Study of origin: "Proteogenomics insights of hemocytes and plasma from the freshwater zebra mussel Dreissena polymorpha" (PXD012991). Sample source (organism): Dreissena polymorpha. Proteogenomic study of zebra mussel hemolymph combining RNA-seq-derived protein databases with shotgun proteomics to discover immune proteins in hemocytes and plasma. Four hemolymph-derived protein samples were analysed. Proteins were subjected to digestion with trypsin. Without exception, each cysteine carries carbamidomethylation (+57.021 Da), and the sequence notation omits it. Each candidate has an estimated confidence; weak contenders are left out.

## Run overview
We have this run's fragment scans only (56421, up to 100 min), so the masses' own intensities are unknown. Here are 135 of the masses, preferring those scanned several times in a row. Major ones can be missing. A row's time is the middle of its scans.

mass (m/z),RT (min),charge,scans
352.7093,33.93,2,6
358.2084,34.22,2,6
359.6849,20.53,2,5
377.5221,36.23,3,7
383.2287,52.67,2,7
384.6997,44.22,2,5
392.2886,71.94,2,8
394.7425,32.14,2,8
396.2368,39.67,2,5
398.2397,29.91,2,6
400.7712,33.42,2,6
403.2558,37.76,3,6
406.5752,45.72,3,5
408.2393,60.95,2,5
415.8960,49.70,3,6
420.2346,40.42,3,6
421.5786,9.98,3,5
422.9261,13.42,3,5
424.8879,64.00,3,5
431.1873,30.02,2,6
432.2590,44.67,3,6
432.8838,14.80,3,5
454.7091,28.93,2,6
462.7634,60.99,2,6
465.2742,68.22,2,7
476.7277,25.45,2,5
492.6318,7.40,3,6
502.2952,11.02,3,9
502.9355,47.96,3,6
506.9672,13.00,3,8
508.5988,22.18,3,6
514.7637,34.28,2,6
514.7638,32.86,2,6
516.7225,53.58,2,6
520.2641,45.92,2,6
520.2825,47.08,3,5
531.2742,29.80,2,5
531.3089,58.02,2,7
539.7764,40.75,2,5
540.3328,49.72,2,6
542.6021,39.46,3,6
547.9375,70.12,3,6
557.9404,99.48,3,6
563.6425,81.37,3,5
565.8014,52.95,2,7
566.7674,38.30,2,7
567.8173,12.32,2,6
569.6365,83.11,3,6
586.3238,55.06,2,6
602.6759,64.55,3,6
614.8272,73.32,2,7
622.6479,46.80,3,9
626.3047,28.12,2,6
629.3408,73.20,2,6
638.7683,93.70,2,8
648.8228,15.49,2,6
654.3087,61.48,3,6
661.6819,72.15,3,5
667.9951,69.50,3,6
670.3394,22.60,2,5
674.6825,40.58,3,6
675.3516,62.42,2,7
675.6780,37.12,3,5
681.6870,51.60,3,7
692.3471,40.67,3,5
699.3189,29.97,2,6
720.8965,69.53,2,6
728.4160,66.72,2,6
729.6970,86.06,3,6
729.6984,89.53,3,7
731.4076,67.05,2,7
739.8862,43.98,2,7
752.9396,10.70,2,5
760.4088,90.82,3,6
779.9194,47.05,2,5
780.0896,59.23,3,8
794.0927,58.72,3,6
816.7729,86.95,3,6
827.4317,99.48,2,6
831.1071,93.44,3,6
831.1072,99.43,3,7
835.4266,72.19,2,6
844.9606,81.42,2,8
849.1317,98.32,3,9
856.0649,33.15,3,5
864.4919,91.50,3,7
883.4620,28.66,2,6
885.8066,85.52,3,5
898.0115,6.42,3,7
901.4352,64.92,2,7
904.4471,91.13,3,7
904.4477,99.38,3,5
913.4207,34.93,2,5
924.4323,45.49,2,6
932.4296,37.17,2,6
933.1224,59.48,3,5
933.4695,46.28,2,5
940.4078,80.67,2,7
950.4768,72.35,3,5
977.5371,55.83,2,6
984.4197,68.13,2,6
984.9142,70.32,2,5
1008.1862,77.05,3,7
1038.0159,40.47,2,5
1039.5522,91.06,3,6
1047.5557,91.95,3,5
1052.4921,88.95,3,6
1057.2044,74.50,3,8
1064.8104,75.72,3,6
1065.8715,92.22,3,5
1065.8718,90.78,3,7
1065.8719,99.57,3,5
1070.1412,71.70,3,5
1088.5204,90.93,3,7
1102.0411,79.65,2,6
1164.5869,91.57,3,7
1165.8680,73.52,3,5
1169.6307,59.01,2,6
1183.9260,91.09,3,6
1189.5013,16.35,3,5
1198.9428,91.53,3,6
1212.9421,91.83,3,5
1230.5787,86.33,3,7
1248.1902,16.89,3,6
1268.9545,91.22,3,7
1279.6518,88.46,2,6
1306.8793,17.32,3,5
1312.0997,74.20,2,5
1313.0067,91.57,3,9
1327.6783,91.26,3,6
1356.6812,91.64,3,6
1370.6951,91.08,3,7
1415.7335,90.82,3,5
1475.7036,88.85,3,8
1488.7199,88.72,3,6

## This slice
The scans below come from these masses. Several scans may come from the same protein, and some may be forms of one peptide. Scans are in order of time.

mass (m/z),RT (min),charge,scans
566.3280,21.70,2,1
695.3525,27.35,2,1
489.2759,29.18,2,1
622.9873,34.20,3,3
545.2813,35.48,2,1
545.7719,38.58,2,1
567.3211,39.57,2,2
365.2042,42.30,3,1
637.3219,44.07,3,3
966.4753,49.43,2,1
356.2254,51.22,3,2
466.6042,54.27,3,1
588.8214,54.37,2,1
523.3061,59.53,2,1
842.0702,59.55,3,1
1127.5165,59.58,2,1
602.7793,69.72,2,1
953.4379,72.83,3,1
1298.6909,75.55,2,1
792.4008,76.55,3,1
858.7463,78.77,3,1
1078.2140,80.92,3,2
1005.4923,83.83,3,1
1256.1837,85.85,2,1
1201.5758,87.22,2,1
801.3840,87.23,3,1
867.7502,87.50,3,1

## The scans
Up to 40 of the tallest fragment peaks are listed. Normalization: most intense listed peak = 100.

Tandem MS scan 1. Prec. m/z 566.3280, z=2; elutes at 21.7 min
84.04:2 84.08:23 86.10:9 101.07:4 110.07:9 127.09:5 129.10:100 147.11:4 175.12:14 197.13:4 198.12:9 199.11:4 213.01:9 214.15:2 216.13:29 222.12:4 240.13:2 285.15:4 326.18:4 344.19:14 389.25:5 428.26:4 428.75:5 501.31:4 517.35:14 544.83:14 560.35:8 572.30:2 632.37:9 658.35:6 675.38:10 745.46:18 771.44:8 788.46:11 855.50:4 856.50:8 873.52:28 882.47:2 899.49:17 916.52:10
ID: SKQIDK(+43.01)TLR
Confidence in the match: strong, 90%
Other candidates: none found
Peak labels: imm(Q-NH3) = 84.04; imm(K-NH3) = 84.08; imm(L/I) = 86.10; imm(Q) = 101.07; y1 = 175.12; b2-H2O = 198.12; b2-NH3 = 199.11; b2 = 216.13; b3-H2O = 326.18; b3 = 344.19; y3 = 389.25; y4 = 560.35; b5 = 572.30; y5-NH3 = 658.35; y5 = 675.38; y6-NH3 = 771.44; y6 = 788.46; y7-NH3 = 899.49; y7 = 916.52

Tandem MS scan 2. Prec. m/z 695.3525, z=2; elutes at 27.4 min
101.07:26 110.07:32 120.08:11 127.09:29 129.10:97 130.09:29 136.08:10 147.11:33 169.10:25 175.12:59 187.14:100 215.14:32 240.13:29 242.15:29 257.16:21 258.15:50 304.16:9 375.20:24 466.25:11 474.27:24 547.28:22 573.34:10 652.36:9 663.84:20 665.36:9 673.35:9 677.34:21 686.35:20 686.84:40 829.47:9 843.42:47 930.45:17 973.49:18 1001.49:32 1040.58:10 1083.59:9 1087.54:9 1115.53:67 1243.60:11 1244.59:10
ID: TLEDRIDSANQK
Confidence in the match: very strong, 99%
Other candidates: none found
Peak labels: imm(Q) = 101.07; y1-H2O = 129.10; y1-NH3 = 130.09; y1 = 147.11; a2 = 187.14; b2 = 215.14; y2-H2O = 257.16; y2-NH3 = 258.15; y8^2 = 466.25; y5 = 547.28; precursor-H2O^2 = 686.35; precursor-NH3^2 = 686.84; b7 = 843.42; b8 = 930.45; a9 = 973.49; b9 = 1001.49; a10 = 1087.54; b10 = 1115.53; b11 = 1243.60

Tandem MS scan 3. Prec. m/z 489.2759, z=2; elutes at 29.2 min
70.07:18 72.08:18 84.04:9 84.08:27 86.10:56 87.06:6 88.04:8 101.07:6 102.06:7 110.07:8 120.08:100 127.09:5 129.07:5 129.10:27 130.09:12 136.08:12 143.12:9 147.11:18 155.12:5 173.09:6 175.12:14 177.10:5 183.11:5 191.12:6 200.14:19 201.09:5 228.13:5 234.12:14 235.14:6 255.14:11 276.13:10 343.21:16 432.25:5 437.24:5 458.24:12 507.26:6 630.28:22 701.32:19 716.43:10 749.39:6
ID: NFDKLNVK
Confidence in the match: strong, 90%
Other candidates: none found
Peak labels: imm(V) = 72.08; imm(K-NH3) = 84.08; imm(L/I) = 86.10; a1 = 87.06; imm(D) = 88.04; imm(F) = 120.08; y1-H2O = 129.10; y1-NH3 = 130.09; y1 = 147.11; int. LN-CO = 200.14; int. LN = 228.13; a2 = 234.12; y7^2 = 432.25; y6 = 716.43

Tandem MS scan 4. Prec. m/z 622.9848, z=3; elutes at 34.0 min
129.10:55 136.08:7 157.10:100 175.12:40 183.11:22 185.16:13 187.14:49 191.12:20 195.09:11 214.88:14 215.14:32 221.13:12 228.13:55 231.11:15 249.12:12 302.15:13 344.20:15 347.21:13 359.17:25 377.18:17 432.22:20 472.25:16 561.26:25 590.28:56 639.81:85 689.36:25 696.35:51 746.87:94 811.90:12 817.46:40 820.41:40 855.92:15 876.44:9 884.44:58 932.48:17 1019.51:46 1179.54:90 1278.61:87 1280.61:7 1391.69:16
ID: VGAFTIVCSDKKEQER
Confidence in the match: very strong, 99%
Other candidates: none found
Peak labels: a2 = 129.10; b2 = 157.10; y1 = 175.12; int. TI-CO = 187.14; int. TI = 215.14; int. FT-CO = 221.13; b3 = 228.13; int. FT-H2O = 231.11; int. FT = 249.12; int. GAFT = 377.18; y3 = 432.22; y4 = 561.26; y9^2 = 590.28; y10^2 = 639.81; y5 = 689.36; y11^2 = 696.35; y12^2 = 746.87; y13-NH3^2 = 811.90; y6 = 817.46; y13^2 = 820.41; y14^2 = 855.92; y15^2 = 884.44; y7 = 932.48; y8 = 1019.51; y9 = 1179.54; y10 = 1278.61; y11 = 1391.69

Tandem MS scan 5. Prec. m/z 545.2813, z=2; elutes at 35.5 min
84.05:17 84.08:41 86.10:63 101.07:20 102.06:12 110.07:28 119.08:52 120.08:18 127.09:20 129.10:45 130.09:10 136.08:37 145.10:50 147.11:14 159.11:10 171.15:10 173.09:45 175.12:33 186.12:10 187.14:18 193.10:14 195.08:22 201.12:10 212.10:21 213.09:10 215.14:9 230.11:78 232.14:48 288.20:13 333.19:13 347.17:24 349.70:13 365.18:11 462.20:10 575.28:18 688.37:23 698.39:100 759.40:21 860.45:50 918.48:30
ID: TQTALLDDGR
Confidence in the match: very strong, 99%
Other candidates: none found
Peak labels: imm(Q-NH3) = 84.05; imm(L/I) = 86.10; imm(Q) = 101.07; y1 = 175.12; b2-H2O = 212.10; b2-NH3 = 213.09; b2 = 230.11; y2 = 232.14; y3 = 347.17; y4 = 462.20; y5 = 575.28; y6 = 688.37; y7 = 759.40; y8 = 860.45

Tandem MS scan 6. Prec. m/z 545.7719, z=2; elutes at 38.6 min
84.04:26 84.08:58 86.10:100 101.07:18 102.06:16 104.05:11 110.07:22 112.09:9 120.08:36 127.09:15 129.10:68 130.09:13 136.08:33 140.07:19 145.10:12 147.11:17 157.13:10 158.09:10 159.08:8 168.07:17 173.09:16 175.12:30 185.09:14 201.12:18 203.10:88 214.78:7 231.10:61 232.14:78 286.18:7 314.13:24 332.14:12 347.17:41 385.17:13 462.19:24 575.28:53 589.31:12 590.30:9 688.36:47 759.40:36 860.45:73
ID: TETALLDDGR
Confidence in the match: very strong, 99%
Other candidates: none found
Peak labels: imm(E-H2O) = 84.04; imm(L/I) = 86.10; imm(E) = 102.06; imm(R-NH3) = 112.09; int. TA-CO = 145.10; y1-NH3 = 158.09; int. TA = 173.09; y1 = 175.12; a2 = 203.10; b2 = 231.10; y2 = 232.14; int. TAL = 286.18; b3-H2O = 314.13; b3 = 332.14; y3 = 347.17; b4-H2O = 385.17; y4 = 462.19; y5 = 575.28; y6 = 688.36; y7 = 759.40; y8 = 860.45

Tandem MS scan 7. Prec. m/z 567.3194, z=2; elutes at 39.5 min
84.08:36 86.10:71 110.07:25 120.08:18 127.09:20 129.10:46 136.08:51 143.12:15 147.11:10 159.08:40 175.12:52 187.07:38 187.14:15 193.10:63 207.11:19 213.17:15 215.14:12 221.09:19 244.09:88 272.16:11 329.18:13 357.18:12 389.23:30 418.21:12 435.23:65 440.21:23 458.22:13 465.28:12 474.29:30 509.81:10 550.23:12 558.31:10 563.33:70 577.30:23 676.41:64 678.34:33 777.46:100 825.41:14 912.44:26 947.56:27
ID: DAGLTIKPYR
Confidence in the match: very strong, 99%
Other candidates: none found
Peak labels: imm(K-NH3) = 84.08; imm(L/I) = 86.10; imm(Y) = 136.08; a2 = 159.08; y1 = 175.12; b2 = 187.07; int. LT-CO = 187.14; int. LT = 215.14; b3 = 244.09; int. GLT = 272.16; a4 = 329.18; b4 = 357.18; y6^2 = 389.23; y3-NH3 = 418.21; y3 = 435.23; b5-H2O = 440.21; b5 = 458.22; y8-H2O^2 = 465.28; y8^2 = 474.29; y9^2 = 509.81; precursor-H2O^2 = 558.31; y4 = 563.33; y5 = 676.41; y6 = 777.46; y8 = 947.56
Probably mixed in: GYSFTTTAER [z=2] - b2 = 221.09; y5 = 577.30; y6 = 678.34; y7 = 825.41; y8 = 912.44

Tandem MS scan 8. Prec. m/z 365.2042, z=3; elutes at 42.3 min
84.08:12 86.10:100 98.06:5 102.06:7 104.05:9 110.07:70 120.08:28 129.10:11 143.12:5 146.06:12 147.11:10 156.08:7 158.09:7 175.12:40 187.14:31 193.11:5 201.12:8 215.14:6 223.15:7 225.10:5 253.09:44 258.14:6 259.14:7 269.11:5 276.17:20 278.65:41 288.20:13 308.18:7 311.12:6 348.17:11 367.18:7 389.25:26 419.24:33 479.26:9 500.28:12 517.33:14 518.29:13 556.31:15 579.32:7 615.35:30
ID: LDHIPELTR
Confidence in the match: very strong, 99%
Other candidates: none found
Peak labels: imm(L/I) = 86.10; imm(E) = 102.06; imm(H) = 110.07; y1-NH3 = 158.09; y1 = 175.12; int. LT-CO = 187.14; a2 = 201.12; int. LT = 215.14; int. DH-CO = 225.10; int. DH = 253.09; y2-NH3 = 259.14; y2 = 276.17; y5^2 = 308.18; b3-H2O = 348.17; y3 = 389.25; b4 = 479.26; y4-H2O = 500.28; y4 = 518.29; y5 = 615.35

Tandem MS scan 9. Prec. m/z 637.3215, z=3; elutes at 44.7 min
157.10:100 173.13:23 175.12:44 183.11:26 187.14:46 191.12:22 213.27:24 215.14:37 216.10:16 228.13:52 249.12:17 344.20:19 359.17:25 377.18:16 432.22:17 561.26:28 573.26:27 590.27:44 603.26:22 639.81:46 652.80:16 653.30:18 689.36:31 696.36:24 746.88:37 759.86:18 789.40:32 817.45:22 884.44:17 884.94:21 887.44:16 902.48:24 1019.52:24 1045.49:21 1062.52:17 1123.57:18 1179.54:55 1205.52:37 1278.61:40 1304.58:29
ID: unassigned

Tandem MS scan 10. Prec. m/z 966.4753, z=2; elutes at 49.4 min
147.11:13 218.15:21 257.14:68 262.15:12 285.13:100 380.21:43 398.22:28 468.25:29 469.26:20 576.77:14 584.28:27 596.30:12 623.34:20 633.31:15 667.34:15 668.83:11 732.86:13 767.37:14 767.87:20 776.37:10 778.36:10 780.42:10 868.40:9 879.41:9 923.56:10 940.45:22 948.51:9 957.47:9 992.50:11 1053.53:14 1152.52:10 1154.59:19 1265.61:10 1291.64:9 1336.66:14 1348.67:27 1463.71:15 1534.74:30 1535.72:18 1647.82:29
ID: HFIADGHTLCLAQSYAK
Confidence in the match: very strong, 99%
Other candidates: none found
Peak labels: y1 = 147.11; y2 = 218.15; a2 = 257.14; b2 = 285.13; b3-H2O = 380.21; b3 = 398.22; y4 = 468.25; b4 = 469.26; b10^2 = 576.77; b5 = 584.28; y5 = 596.30; b11^2 = 633.31; y6 = 667.34; b12^2 = 668.83; b13^2 = 732.86; b14-H2O^2 = 767.37; y14^2 = 767.87; b14^2 = 776.37; b7 = 778.36; y7 = 780.42; b8 = 879.41; y8 = 940.45; precursor-H2O^2 = 957.47; b9 = 992.50; y9 = 1053.53; b10 = 1152.52; y10 = 1154.59; b11 = 1265.61; y11 = 1291.64; b12 = 1336.66; y12 = 1348.67; y13 = 1463.71; y14 = 1534.74; y15 = 1647.82

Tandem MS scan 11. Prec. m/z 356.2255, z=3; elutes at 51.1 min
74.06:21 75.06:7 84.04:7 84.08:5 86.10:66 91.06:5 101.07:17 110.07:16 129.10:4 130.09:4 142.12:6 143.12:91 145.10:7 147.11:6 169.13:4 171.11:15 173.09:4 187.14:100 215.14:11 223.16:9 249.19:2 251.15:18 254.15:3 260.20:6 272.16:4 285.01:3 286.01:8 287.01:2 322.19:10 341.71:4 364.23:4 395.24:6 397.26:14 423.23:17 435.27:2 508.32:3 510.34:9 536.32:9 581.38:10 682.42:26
ID: TLGITALHIK
Confidence in the match: very strong, 99%
Other candidates: none found
Peak labels: y1^2 = 74.06; imm(K-NH3) = 84.08; imm(L/I) = 86.10; imm(H) = 110.07; y1-H2O = 129.10; y1-NH3 = 130.09; int. LG-CO = 143.12; int. TA-CO = 145.10; y1 = 147.11; int. LG = 171.11; int. TA = 173.09; a2 = 187.14; b2 = 215.14; int. LH-CO = 223.16; int. LH = 251.15; b3-H2O = 254.15; y2 = 260.20; b3 = 272.16; int. ALH = 322.19; y6^2 = 341.71; int. LHI = 364.23; y3 = 397.26; int. TALH = 423.23; int. ALHI = 435.27; y4 = 510.34; y5 = 581.38; y6 = 682.42

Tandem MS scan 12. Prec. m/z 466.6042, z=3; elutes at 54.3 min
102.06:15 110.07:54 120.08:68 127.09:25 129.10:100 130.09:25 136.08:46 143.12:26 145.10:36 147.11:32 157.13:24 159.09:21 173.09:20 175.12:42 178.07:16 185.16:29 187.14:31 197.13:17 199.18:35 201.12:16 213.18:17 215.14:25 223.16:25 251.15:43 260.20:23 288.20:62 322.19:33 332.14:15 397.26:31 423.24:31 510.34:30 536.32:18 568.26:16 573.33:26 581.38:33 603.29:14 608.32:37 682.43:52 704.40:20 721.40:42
Relative to scan 11, the neutral mass is about 331.14 Da heavier. Recurring here: that scan's y1, y2, y3, y4, y5 and y6. Moved by the same mass: scan 11's b3 to 603.29 (b5 here).
ID: CK(+43.01)TLGITALHIK
Confidence in the match: strong, 90%
Other candidates: none found
Peak labels: imm(H) = 110.07; y1-H2O = 129.10; y1-NH3 = 130.09; y1 = 147.11; y2 = 260.20; int. ALH = 322.19; b2 = 332.14; y3 = 397.26; int. TALH = 423.24; y4 = 510.34; y5 = 581.38; b5 = 603.29; y6 = 682.43

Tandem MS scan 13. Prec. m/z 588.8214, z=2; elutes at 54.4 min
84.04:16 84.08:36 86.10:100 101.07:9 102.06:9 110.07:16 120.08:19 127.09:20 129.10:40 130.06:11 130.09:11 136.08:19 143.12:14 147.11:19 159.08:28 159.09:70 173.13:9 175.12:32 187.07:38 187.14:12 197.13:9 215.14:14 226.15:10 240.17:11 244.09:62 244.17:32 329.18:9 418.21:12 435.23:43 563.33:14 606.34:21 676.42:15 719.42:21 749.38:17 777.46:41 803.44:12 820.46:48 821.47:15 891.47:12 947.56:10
Relative to scan 7, this peptide measures about 43.00 Da heavier. Shared peaks include that scan's b2, b3, y1 and y3. Moved by the same mass: scan 7's y4 to 606.34, y5 to 719.42.
ID: DAGLTIK(+43.01)PYR
Confidence in the match: strong, 90%
Other candidates: none found
Peak labels: imm(L/I) = 86.10; imm(Y) = 136.08; a2 = 159.08; y1 = 175.12; b2 = 187.07; int. LT-CO = 187.14; int. LT-H2O = 197.13; int. LT = 215.14; b3 = 244.09; y3-NH3 = 418.21; y3 = 435.23; y4 = 606.34; y5 = 719.42; y6-NH3 = 803.44

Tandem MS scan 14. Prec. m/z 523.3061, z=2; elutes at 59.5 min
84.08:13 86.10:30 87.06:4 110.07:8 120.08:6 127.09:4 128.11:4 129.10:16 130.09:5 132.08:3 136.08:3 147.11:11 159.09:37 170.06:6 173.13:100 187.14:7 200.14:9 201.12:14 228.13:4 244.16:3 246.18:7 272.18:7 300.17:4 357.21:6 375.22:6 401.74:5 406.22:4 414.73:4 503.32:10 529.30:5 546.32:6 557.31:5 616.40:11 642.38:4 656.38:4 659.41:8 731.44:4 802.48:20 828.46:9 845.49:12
ID: SIWLK(+43.01)EVK
Confidence in the match: strong, 90%
Other candidates: none found
Peak labels: imm(K-NH3) = 84.08; imm(L/I) = 86.10; y1-H2O = 129.10; y1-NH3 = 130.09; y1 = 147.11; imm(W) = 159.09; a2 = 173.13; b2 = 201.12; y2 = 246.18; int. IW-CO = 272.18; int. IW = 300.17; y3-H2O = 357.21; y3 = 375.22; y6-NH3^2 = 414.73; y4-NH3 = 529.30; y4 = 546.32; y5-NH3 = 642.38; y5 = 659.41; y6-NH3 = 828.46; y6 = 845.49

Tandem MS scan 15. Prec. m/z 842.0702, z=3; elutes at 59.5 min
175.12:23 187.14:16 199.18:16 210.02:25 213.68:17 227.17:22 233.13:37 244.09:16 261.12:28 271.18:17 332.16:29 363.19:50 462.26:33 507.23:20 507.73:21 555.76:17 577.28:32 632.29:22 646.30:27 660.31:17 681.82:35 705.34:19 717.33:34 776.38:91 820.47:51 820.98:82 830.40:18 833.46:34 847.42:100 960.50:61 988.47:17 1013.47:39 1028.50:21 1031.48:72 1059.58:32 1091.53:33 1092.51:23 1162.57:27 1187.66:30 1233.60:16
ID: VK(+43.01)ADRDESSPYAAMLAAQDVSEK
Confidence in the match: strong, 85%
Other candidates: (+43.01)-VKADRDESSPYAAMLAAQDVSEK (very weak, 5%)
Peak labels for the first candidate: int. PY-CO = 233.13; int. QD = 244.09; int. PY = 261.12; b2 = 271.18; int. PYA = 332.16; y3 = 363.19; y4 = 462.26; b9-H2O^2 = 507.23; b9-NH3^2 = 507.73; b10-H2O^2 = 555.76; y5 = 577.28; b11^2 = 646.30; b12^2 = 681.82; y6 = 705.34; b13^2 = 717.33; y7 = 776.38; y8-NH3 = 830.40; y8 = 847.42; y9 = 960.50; b9-H2O = 1013.47; b9 = 1031.48; y10 = 1091.53; y11 = 1162.57; y12 = 1233.60

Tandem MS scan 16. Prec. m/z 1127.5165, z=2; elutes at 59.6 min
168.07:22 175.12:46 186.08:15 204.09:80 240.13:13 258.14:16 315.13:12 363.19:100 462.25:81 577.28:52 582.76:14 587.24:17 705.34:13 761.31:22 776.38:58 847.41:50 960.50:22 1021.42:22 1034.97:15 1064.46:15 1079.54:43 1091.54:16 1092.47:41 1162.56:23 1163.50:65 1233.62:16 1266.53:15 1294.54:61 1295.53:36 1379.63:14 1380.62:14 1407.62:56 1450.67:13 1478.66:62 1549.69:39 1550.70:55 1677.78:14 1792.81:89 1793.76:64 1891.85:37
Relative to scan 15, the neutral mass is about 270.17 Da lighter. Recurring here: scan 15's y5, y6, y7, y8, y9, y10, y11 and y12. Moved by the same mass: that scan's b9 to 761.31 (b7 here).
ID: ADRDESSPYAAMLAAQDVSEK
Confidence in the match: very strong, 99%
Other candidates: none found
Peak labels: y2-H2O = 258.14; int. AQD = 315.13; y3 = 363.19; y4 = 462.25; y5 = 577.28; b5 = 587.24; y6 = 705.34; b7 = 761.31; y7 = 776.38; y8 = 847.41; y9 = 960.50; b9 = 1021.42; a10 = 1064.46; y10 = 1091.54; b10 = 1092.47; y11 = 1162.56; b11 = 1163.50; y12 = 1233.62; b12 = 1294.54; y13-NH3 = 1379.63; b13 = 1407.62; a14 = 1450.67; b14 = 1478.66; b15 = 1549.69; b15 iso1 = 1550.70; b16 = 1677.78; b17 = 1792.81; b18 = 1891.85

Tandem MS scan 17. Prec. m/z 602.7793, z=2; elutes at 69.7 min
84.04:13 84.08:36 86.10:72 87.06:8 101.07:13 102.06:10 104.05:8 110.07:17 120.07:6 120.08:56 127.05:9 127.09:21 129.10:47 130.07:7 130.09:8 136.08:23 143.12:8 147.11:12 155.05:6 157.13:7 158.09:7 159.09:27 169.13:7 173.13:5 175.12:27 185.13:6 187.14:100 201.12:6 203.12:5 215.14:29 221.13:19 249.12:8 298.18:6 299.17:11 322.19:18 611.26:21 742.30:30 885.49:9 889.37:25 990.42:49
ID: TLTFMCEFR
Confidence in the match: very strong, 99%
Other candidates: none found
Peak labels: imm(E-H2O) = 84.04; imm(L/I) = 86.10; imm(E) = 102.06; imm(M) = 104.05; imm(F) = 120.08; y1-NH3 = 158.09; y1 = 175.12; a2 = 187.14; b2 = 215.14; int. TF-CO = 221.13; int. TF = 249.12; b3-H2O = 298.18; y2 = 322.19; y4 = 611.26; y5 = 742.30; y6 = 889.37; y7 = 990.42

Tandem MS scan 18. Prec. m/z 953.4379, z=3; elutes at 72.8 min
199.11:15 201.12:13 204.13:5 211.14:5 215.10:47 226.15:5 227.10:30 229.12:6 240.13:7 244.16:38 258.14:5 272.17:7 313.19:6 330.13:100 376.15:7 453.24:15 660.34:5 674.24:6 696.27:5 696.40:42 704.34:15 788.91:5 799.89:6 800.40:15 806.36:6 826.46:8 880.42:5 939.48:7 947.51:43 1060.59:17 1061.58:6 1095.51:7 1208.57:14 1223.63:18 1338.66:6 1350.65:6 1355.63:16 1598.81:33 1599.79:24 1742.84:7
ID: DVDLPEMSNDGSPYDYIGGHPNLQPK
Confidence in the match: strong, 90%
Other candidates: none found
Peak labels: int. PE-CO = 199.11; int. DL-CO = 201.12; int. LP = 211.14; b2 = 215.10; y2-H2O = 226.15; int. PE = 227.10; int. DL = 229.12; y2 = 244.16; b3 = 330.13; int. PYD = 376.15; int. PNLQ = 453.24; int. PEMSND = 674.24; y6 = 696.40; y14^2 = 799.89; y9 = 947.51; y10 = 1060.59; y20^2 = 1095.51; y11 = 1223.63; y12 = 1338.66; y14 = 1598.81; y16 = 1742.84

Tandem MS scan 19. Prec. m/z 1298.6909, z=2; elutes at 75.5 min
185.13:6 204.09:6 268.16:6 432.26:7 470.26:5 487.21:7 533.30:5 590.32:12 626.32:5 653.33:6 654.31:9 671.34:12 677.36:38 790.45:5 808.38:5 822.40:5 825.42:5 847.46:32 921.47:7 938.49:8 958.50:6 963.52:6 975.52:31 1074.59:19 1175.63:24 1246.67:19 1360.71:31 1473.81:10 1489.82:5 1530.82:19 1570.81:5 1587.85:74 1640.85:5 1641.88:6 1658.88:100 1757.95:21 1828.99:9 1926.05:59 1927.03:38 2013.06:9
ID: LALGDNSPAVAGGLNATVQGISGTGSLR
Confidence in the match: very strong, 99%
Other candidates: none found
Peak labels: b2 = 185.13; int. PAV = 268.16; y4 = 432.26; b5 = 470.26; y5 = 533.30; y6 = 590.32; b7-H2O = 653.33; b7-NH3 = 654.31; b7 = 671.34; y7 = 677.36; b9-NH3 = 822.40; y9 = 847.46; b10-NH3 = 921.47; b10 = 938.49; y10-NH3 = 958.50; y21^2 = 963.52; y10 = 975.52; y11 = 1074.59; y12 = 1175.63; y13 = 1246.67; y14 = 1360.71; y16 = 1530.82; y17-NH3 = 1570.81; y17 = 1587.85; y18 = 1658.88; y19 = 1757.95; y20 = 1828.99; y21 = 1926.05; y22 = 2013.06

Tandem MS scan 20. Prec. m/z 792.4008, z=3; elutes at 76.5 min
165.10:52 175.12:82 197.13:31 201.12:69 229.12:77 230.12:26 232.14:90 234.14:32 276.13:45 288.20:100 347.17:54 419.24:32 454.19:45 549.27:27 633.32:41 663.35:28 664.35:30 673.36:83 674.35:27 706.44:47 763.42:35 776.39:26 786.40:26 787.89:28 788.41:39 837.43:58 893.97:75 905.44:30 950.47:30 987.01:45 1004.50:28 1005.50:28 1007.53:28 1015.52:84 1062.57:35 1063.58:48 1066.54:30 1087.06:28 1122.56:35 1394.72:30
ID: GANTGWIVNDVRTETALLDDGR with an M+2 precursor
Confidence in the match: strong, 90%
Other candidates: none found
Peak labels: y1 = 175.12; y2 = 232.14; y3 = 347.17; b12-H2O^2 = 633.32; y12-H2O^2 = 664.35; y12^2 = 673.36; y14^2 = 787.89; y15^2 = 837.43; y16^2 = 893.97; y17^2 = 987.01; b19-NH3^2 = 1005.50; y18^2 = 1015.52

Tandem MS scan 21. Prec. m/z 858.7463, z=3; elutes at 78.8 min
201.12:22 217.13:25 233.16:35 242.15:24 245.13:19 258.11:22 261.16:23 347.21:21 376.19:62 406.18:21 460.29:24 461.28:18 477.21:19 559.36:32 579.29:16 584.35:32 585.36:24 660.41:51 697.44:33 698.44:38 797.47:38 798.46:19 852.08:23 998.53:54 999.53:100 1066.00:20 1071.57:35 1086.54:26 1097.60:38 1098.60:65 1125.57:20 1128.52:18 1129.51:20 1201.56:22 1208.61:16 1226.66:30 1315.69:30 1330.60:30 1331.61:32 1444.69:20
ID: QFFALAGNADEGDLSGELAAFM(+15.99)KR
Confidence in the match: weak, 60%
Other candidates: none found
Peak labels: b3-NH3 = 406.18; b4-NH3 = 477.21; y10 = 1125.57

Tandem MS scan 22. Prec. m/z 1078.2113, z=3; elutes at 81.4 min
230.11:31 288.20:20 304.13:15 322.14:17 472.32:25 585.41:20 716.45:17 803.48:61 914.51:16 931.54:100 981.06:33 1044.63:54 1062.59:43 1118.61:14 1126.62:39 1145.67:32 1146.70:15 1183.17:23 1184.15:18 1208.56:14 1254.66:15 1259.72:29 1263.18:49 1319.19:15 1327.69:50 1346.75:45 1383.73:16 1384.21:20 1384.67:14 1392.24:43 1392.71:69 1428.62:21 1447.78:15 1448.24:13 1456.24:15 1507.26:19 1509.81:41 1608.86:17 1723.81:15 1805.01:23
ID: GYTQEECLQYRPVVYSNTIQSMIAIIR
Confidence in the match: very strong, 99%
Other candidates: none found
Peak labels: int. TQ = 230.11; y2 = 288.20; b3-H2O = 304.13; b3 = 322.14; y4 = 472.32; y5 = 585.41; y6 = 716.45; y7 = 803.48; y8-NH3 = 914.51; y8 = 931.54; y17^2 = 981.06; y9 = 1044.63; y18^2 = 1062.59; y19^2 = 1126.62; y10 = 1145.67; y20^2 = 1183.17; y21-NH3^2 = 1254.66; y11 = 1259.72; y21^2 = 1263.18; y22-NH3^2 = 1319.19; y22^2 = 1327.69; y12 = 1346.75; b11 = 1428.62; y24^2 = 1456.24; y13 = 1509.81; b14 = 1723.81; y16 = 1805.01

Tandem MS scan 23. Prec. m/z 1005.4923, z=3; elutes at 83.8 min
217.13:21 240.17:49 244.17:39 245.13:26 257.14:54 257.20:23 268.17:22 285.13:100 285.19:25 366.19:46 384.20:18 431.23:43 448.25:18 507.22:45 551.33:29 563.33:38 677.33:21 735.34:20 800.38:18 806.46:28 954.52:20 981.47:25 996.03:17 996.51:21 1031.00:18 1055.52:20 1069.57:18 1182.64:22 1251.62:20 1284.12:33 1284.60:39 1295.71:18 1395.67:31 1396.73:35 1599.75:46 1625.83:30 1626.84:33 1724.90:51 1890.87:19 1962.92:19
ID: K(+43.01)LYPFFDVAYQGFGSGCIDKDAFGLR
Confidence in the match: weak, 40%
Other candidates: none found
Peak labels: a2 = 257.20; b2-NH3 = 268.17; b2 = 285.19; b3-NH3 = 431.23; b3 = 448.25; int. PFFD = 507.22; y5 = 563.33; int. PFFDVA = 677.33; y15^2 = 800.38; y7 = 806.46; y18^2 = 981.47; y19^2 = 1031.00; y11 = 1251.62; y23^2 = 1284.12; y13 = 1395.67; y15 = 1599.75; y17 = 1890.87; b17-H2O = 1962.92

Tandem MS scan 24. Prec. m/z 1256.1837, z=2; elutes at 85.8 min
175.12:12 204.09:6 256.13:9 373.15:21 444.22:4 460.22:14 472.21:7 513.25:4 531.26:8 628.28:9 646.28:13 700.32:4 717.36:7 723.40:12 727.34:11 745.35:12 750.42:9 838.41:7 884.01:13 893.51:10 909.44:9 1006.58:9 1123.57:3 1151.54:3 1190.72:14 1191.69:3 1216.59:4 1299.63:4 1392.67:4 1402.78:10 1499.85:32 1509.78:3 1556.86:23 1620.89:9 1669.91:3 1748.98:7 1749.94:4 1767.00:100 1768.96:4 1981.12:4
ID: SSVWADVPLGPPDAILGITEAFKK
Confidence in the match: very strong, 99%
Other candidates: none found
Peak labels: b3-H2O = 256.13; int. WAD = 373.15; int. SVWA = 444.22; b4 = 460.22; int. VWAD = 472.21; b5-H2O = 513.25; b5 = 531.26; b6-H2O = 628.28; b6 = 646.28; a7 = 717.36; y6 = 723.40; b7-H2O = 727.34; b7 = 745.35; y14^2 = 750.42; y17^2 = 884.01; y8 = 893.51; y9 = 1006.58; y11 = 1190.72; b14 = 1392.67; y13 = 1402.78; y14 = 1499.85; y15 = 1556.86; y17-H2O = 1748.98; y17 = 1767.00; y19 = 1981.12

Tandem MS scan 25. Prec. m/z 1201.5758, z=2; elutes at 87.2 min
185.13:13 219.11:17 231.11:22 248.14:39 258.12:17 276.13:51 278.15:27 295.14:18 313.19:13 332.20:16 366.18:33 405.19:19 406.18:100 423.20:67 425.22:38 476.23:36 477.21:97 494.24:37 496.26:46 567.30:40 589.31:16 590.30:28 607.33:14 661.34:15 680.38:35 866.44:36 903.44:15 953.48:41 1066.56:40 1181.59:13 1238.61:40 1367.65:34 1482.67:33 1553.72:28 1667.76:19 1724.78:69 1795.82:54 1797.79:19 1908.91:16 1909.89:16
ID: QFFALAGNADEGDLSGELAAFMK
Confidence in the match: very strong, 99%
Other candidates: none found
Peak labels: int. AL = 185.13; int. FA = 219.11; a2 = 248.14; b2-H2O = 258.12; b2 = 276.13; y2 = 278.15; int. FF = 295.14; int. ALAG = 313.19; int. FAL = 332.20; int. FFA = 366.18; b3-H2O = 405.19; b3-NH3 = 406.18; b3 = 423.20; y3 = 425.22; b4-H2O = 476.23; b4-NH3 = 477.21; b4 = 494.24; y4 = 496.26; y5 = 567.30; b5-H2O = 589.31; b5-NH3 = 590.30; b5 = 607.33; b6-NH3 = 661.34; y6 = 680.38; y8 = 866.44; b9-NH3 = 903.44; y9 = 953.48; y10 = 1066.56; y11 = 1181.59; y12 = 1238.61; y13 = 1367.65; y14 = 1482.67; y15 = 1553.72; y16 = 1667.76; y17 = 1724.78; y18 = 1795.82; y19 = 1908.91

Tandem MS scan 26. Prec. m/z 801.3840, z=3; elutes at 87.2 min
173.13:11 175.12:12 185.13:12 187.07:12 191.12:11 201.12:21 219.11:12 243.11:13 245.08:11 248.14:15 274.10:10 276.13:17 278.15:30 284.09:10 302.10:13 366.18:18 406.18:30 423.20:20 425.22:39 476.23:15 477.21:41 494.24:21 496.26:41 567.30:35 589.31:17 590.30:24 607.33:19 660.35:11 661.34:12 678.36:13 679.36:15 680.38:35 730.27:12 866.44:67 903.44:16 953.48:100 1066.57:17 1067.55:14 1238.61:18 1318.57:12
Same neutral mass as scan 25, at another charge and at about the same time. The peaks in common include that scan's y3, y4, y5, y6, y8, y9, y10 and y12.
ID: QFFALAGNADEGDLSGELAAFMK
Confidence in the match: very strong, 99%
Other candidates: none found
Peak labels: int. LS-CO = 173.13; int. AL = 185.13; int. AD = 187.07; int. FA-CO = 191.12; int. LS = 201.12; int. FA = 219.11; int. AGN = 243.11; int. DE = 245.08; a2 = 248.14; int. SGE = 274.10; b2 = 276.13; y2 = 278.15; int. DEG-H2O = 284.09; int. DEG = 302.10; int. FFA = 366.18; b3-NH3 = 406.18; b3 = 423.20; y3 = 425.22; b4-H2O = 476.23; b4-NH3 = 477.21; b4 = 494.24; y4 = 496.26; y5 = 567.30; b5-H2O = 589.31; b5-NH3 = 590.30; b5 = 607.33; b6-H2O = 660.35; b6-NH3 = 661.34; b6 = 678.36; y6 = 680.38; y8 = 866.44; b9-NH3 = 903.44; y9 = 953.48; y10 = 1066.57; y12 = 1238.61; b13-H2O = 1318.57

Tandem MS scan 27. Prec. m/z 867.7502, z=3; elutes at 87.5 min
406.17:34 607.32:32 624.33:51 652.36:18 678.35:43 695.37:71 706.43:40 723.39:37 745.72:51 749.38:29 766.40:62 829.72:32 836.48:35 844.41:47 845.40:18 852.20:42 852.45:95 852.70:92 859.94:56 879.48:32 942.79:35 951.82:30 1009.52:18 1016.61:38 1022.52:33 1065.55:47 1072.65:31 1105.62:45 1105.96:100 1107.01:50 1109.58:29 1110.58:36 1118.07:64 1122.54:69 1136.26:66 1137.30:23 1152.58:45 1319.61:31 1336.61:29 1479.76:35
ID: QFFALAGNADEGDLSGELAAFMK(+43.01)R
Confidence in the match: weak, 40%
Other candidates: none found
Peak labels: b3-NH3 = 406.17; b5 = 607.32; y4 = 624.33; b6 = 678.35; y5 = 695.37; y6-NH3 = 749.38; y6 = 766.40; y7 = 879.48; y9 = 1065.55; y10 = 1152.58; b13 = 1336.61

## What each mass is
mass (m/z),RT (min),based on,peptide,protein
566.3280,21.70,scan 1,SKQIDK(+43.01)TLR,Uncharacterized protein (A0A9D4JLL8)
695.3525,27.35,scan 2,TLEDRIDSANQK,Uncharacterized protein (A0A9D4L5H9)
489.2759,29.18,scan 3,NFDKLNVK,Uncharacterized protein (A0A9D4JF71)
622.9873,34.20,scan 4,VGAFTIVCSDKKEQER,Aspartate aminotransferase (A0A9D4E5F0)
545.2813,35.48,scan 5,TQTALLDDGR,Uncharacterized protein (A0A9D4L5H9)
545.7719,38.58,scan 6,TETALLDDGR,Uncharacterized protein (A0A9D4L5H9)
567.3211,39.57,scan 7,DAGLTIKPYR,Aspartate aminotransferase (A0A9D4E5F0)
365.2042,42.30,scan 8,LDHIPELTR,Uncharacterized protein (A0A9D4L5H9)
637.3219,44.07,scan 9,unlabelled,-
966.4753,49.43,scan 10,HFIADGHTLCLAQSYAK,Aspartate aminotransferase (A0A9D4E5F0)
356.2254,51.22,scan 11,TLGITALHIK,40S ribosomal protein S14 (A0A9D4MAL8)
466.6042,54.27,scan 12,CK(+43.01)TLGITALHIK,40S ribosomal protein S14 (A0A9D4MAL8)
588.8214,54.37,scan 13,DAGLTIK(+43.01)PYR,Aspartate aminotransferase (A0A9D4E5F0)
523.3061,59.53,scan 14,SIWLK(+43.01)EVK,Aspartate aminotransferase (A0A9D4E5F0)
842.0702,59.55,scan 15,VK(+43.01)ADRDESSPYAAMLAAQDVSEK (site uncertain),40S ribosomal protein S14 (A0A9D4MAL8)
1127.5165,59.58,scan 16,ADRDESSPYAAMLAAQDVSEK,40S ribosomal protein S14 (A0A9D4MAL8)
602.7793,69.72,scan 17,TLTFMCEFR,"Complement component 1 Q subcomponent-binding protein, mitochondrial (A0A9D4MZ78)"
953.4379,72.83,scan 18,DVDLPEMSNDGSPYDYIGGHPNLQPK,Uncharacterized protein (A0A9D4L5H9)
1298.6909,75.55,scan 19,LALGDNSPAVAGGLNATVQGISGTGSLR,Aspartate aminotransferase (A0A9D4E5F0)
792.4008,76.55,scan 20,GANTGWIVNDVRTETALLDDGR with an M+2 precursor,Uncharacterized protein (A0A9D4L5H9)
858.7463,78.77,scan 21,QFFALAGNADEGDLSGELAAFM(+15.99)KR (uncertain),"Uncharacterized protein (A0A9D4JLL8), if the peptide is right"
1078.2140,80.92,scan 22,GYTQEECLQYRPVVYSNTIQSMIAIIR,Uncharacterized protein (A0A9D4JLL8)
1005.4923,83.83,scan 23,K(+43.01)LYPFFDVAYQGFGSGCIDKDAFGLR (only a guess),"Aspartate aminotransferase (A0A9D4E5F0), if the peptide is right"
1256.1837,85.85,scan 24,SSVWADVPLGPPDAILGITEAFKK,Aspartate aminotransferase (A0A9D4E5F0)
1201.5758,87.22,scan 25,QFFALAGNADEGDLSGELAAFMK,Uncharacterized protein (A0A9D4JLL8)
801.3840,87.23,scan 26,QFFALAGNADEGDLSGELAAFMK,Uncharacterized protein (A0A9D4JLL8)
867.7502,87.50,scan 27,QFFALAGNADEGDLSGELAAFMK(+43.01)R (only a guess),"Uncharacterized protein (A0A9D4JLL8), if the peptide is right"

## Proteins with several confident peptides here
- Scans 1, 22, 25 and 26: 3 peptides of Uncharacterized protein (DPMN_118369, A0A9D4JLL8). These scans cover residues 16-24, 60-86 and 106-128 of its 153 residues. Scans 21 and 27 may belong here too.
- Scans 2, 5, 6, 8, 18 and 20: 6 peptides of Uncharacterized protein (DPMN_094886, A0A9D4L5H9). These scans cover residues 51-72, 169-178, 450-461 and 544-578 of its 616 residues.
- Scans 4, 7, 10, 13, 14, 19 and 24: 6 peptides of Aspartate aminotransferase (DPMN_173417, A0A9D4E5F0). These scans cover residues 30-53, 112-139, 171-180, 263-279, 288-303 and 338-345 of its 437 residues. Scan 23 may belong here too.
- Scans 11, 12, 15 and 16: 4 peptides of 40S ribosomal protein S14 (DPMN_035459, A0A9D4MAL8). These scans cover residues 99-133 of its 188 residues.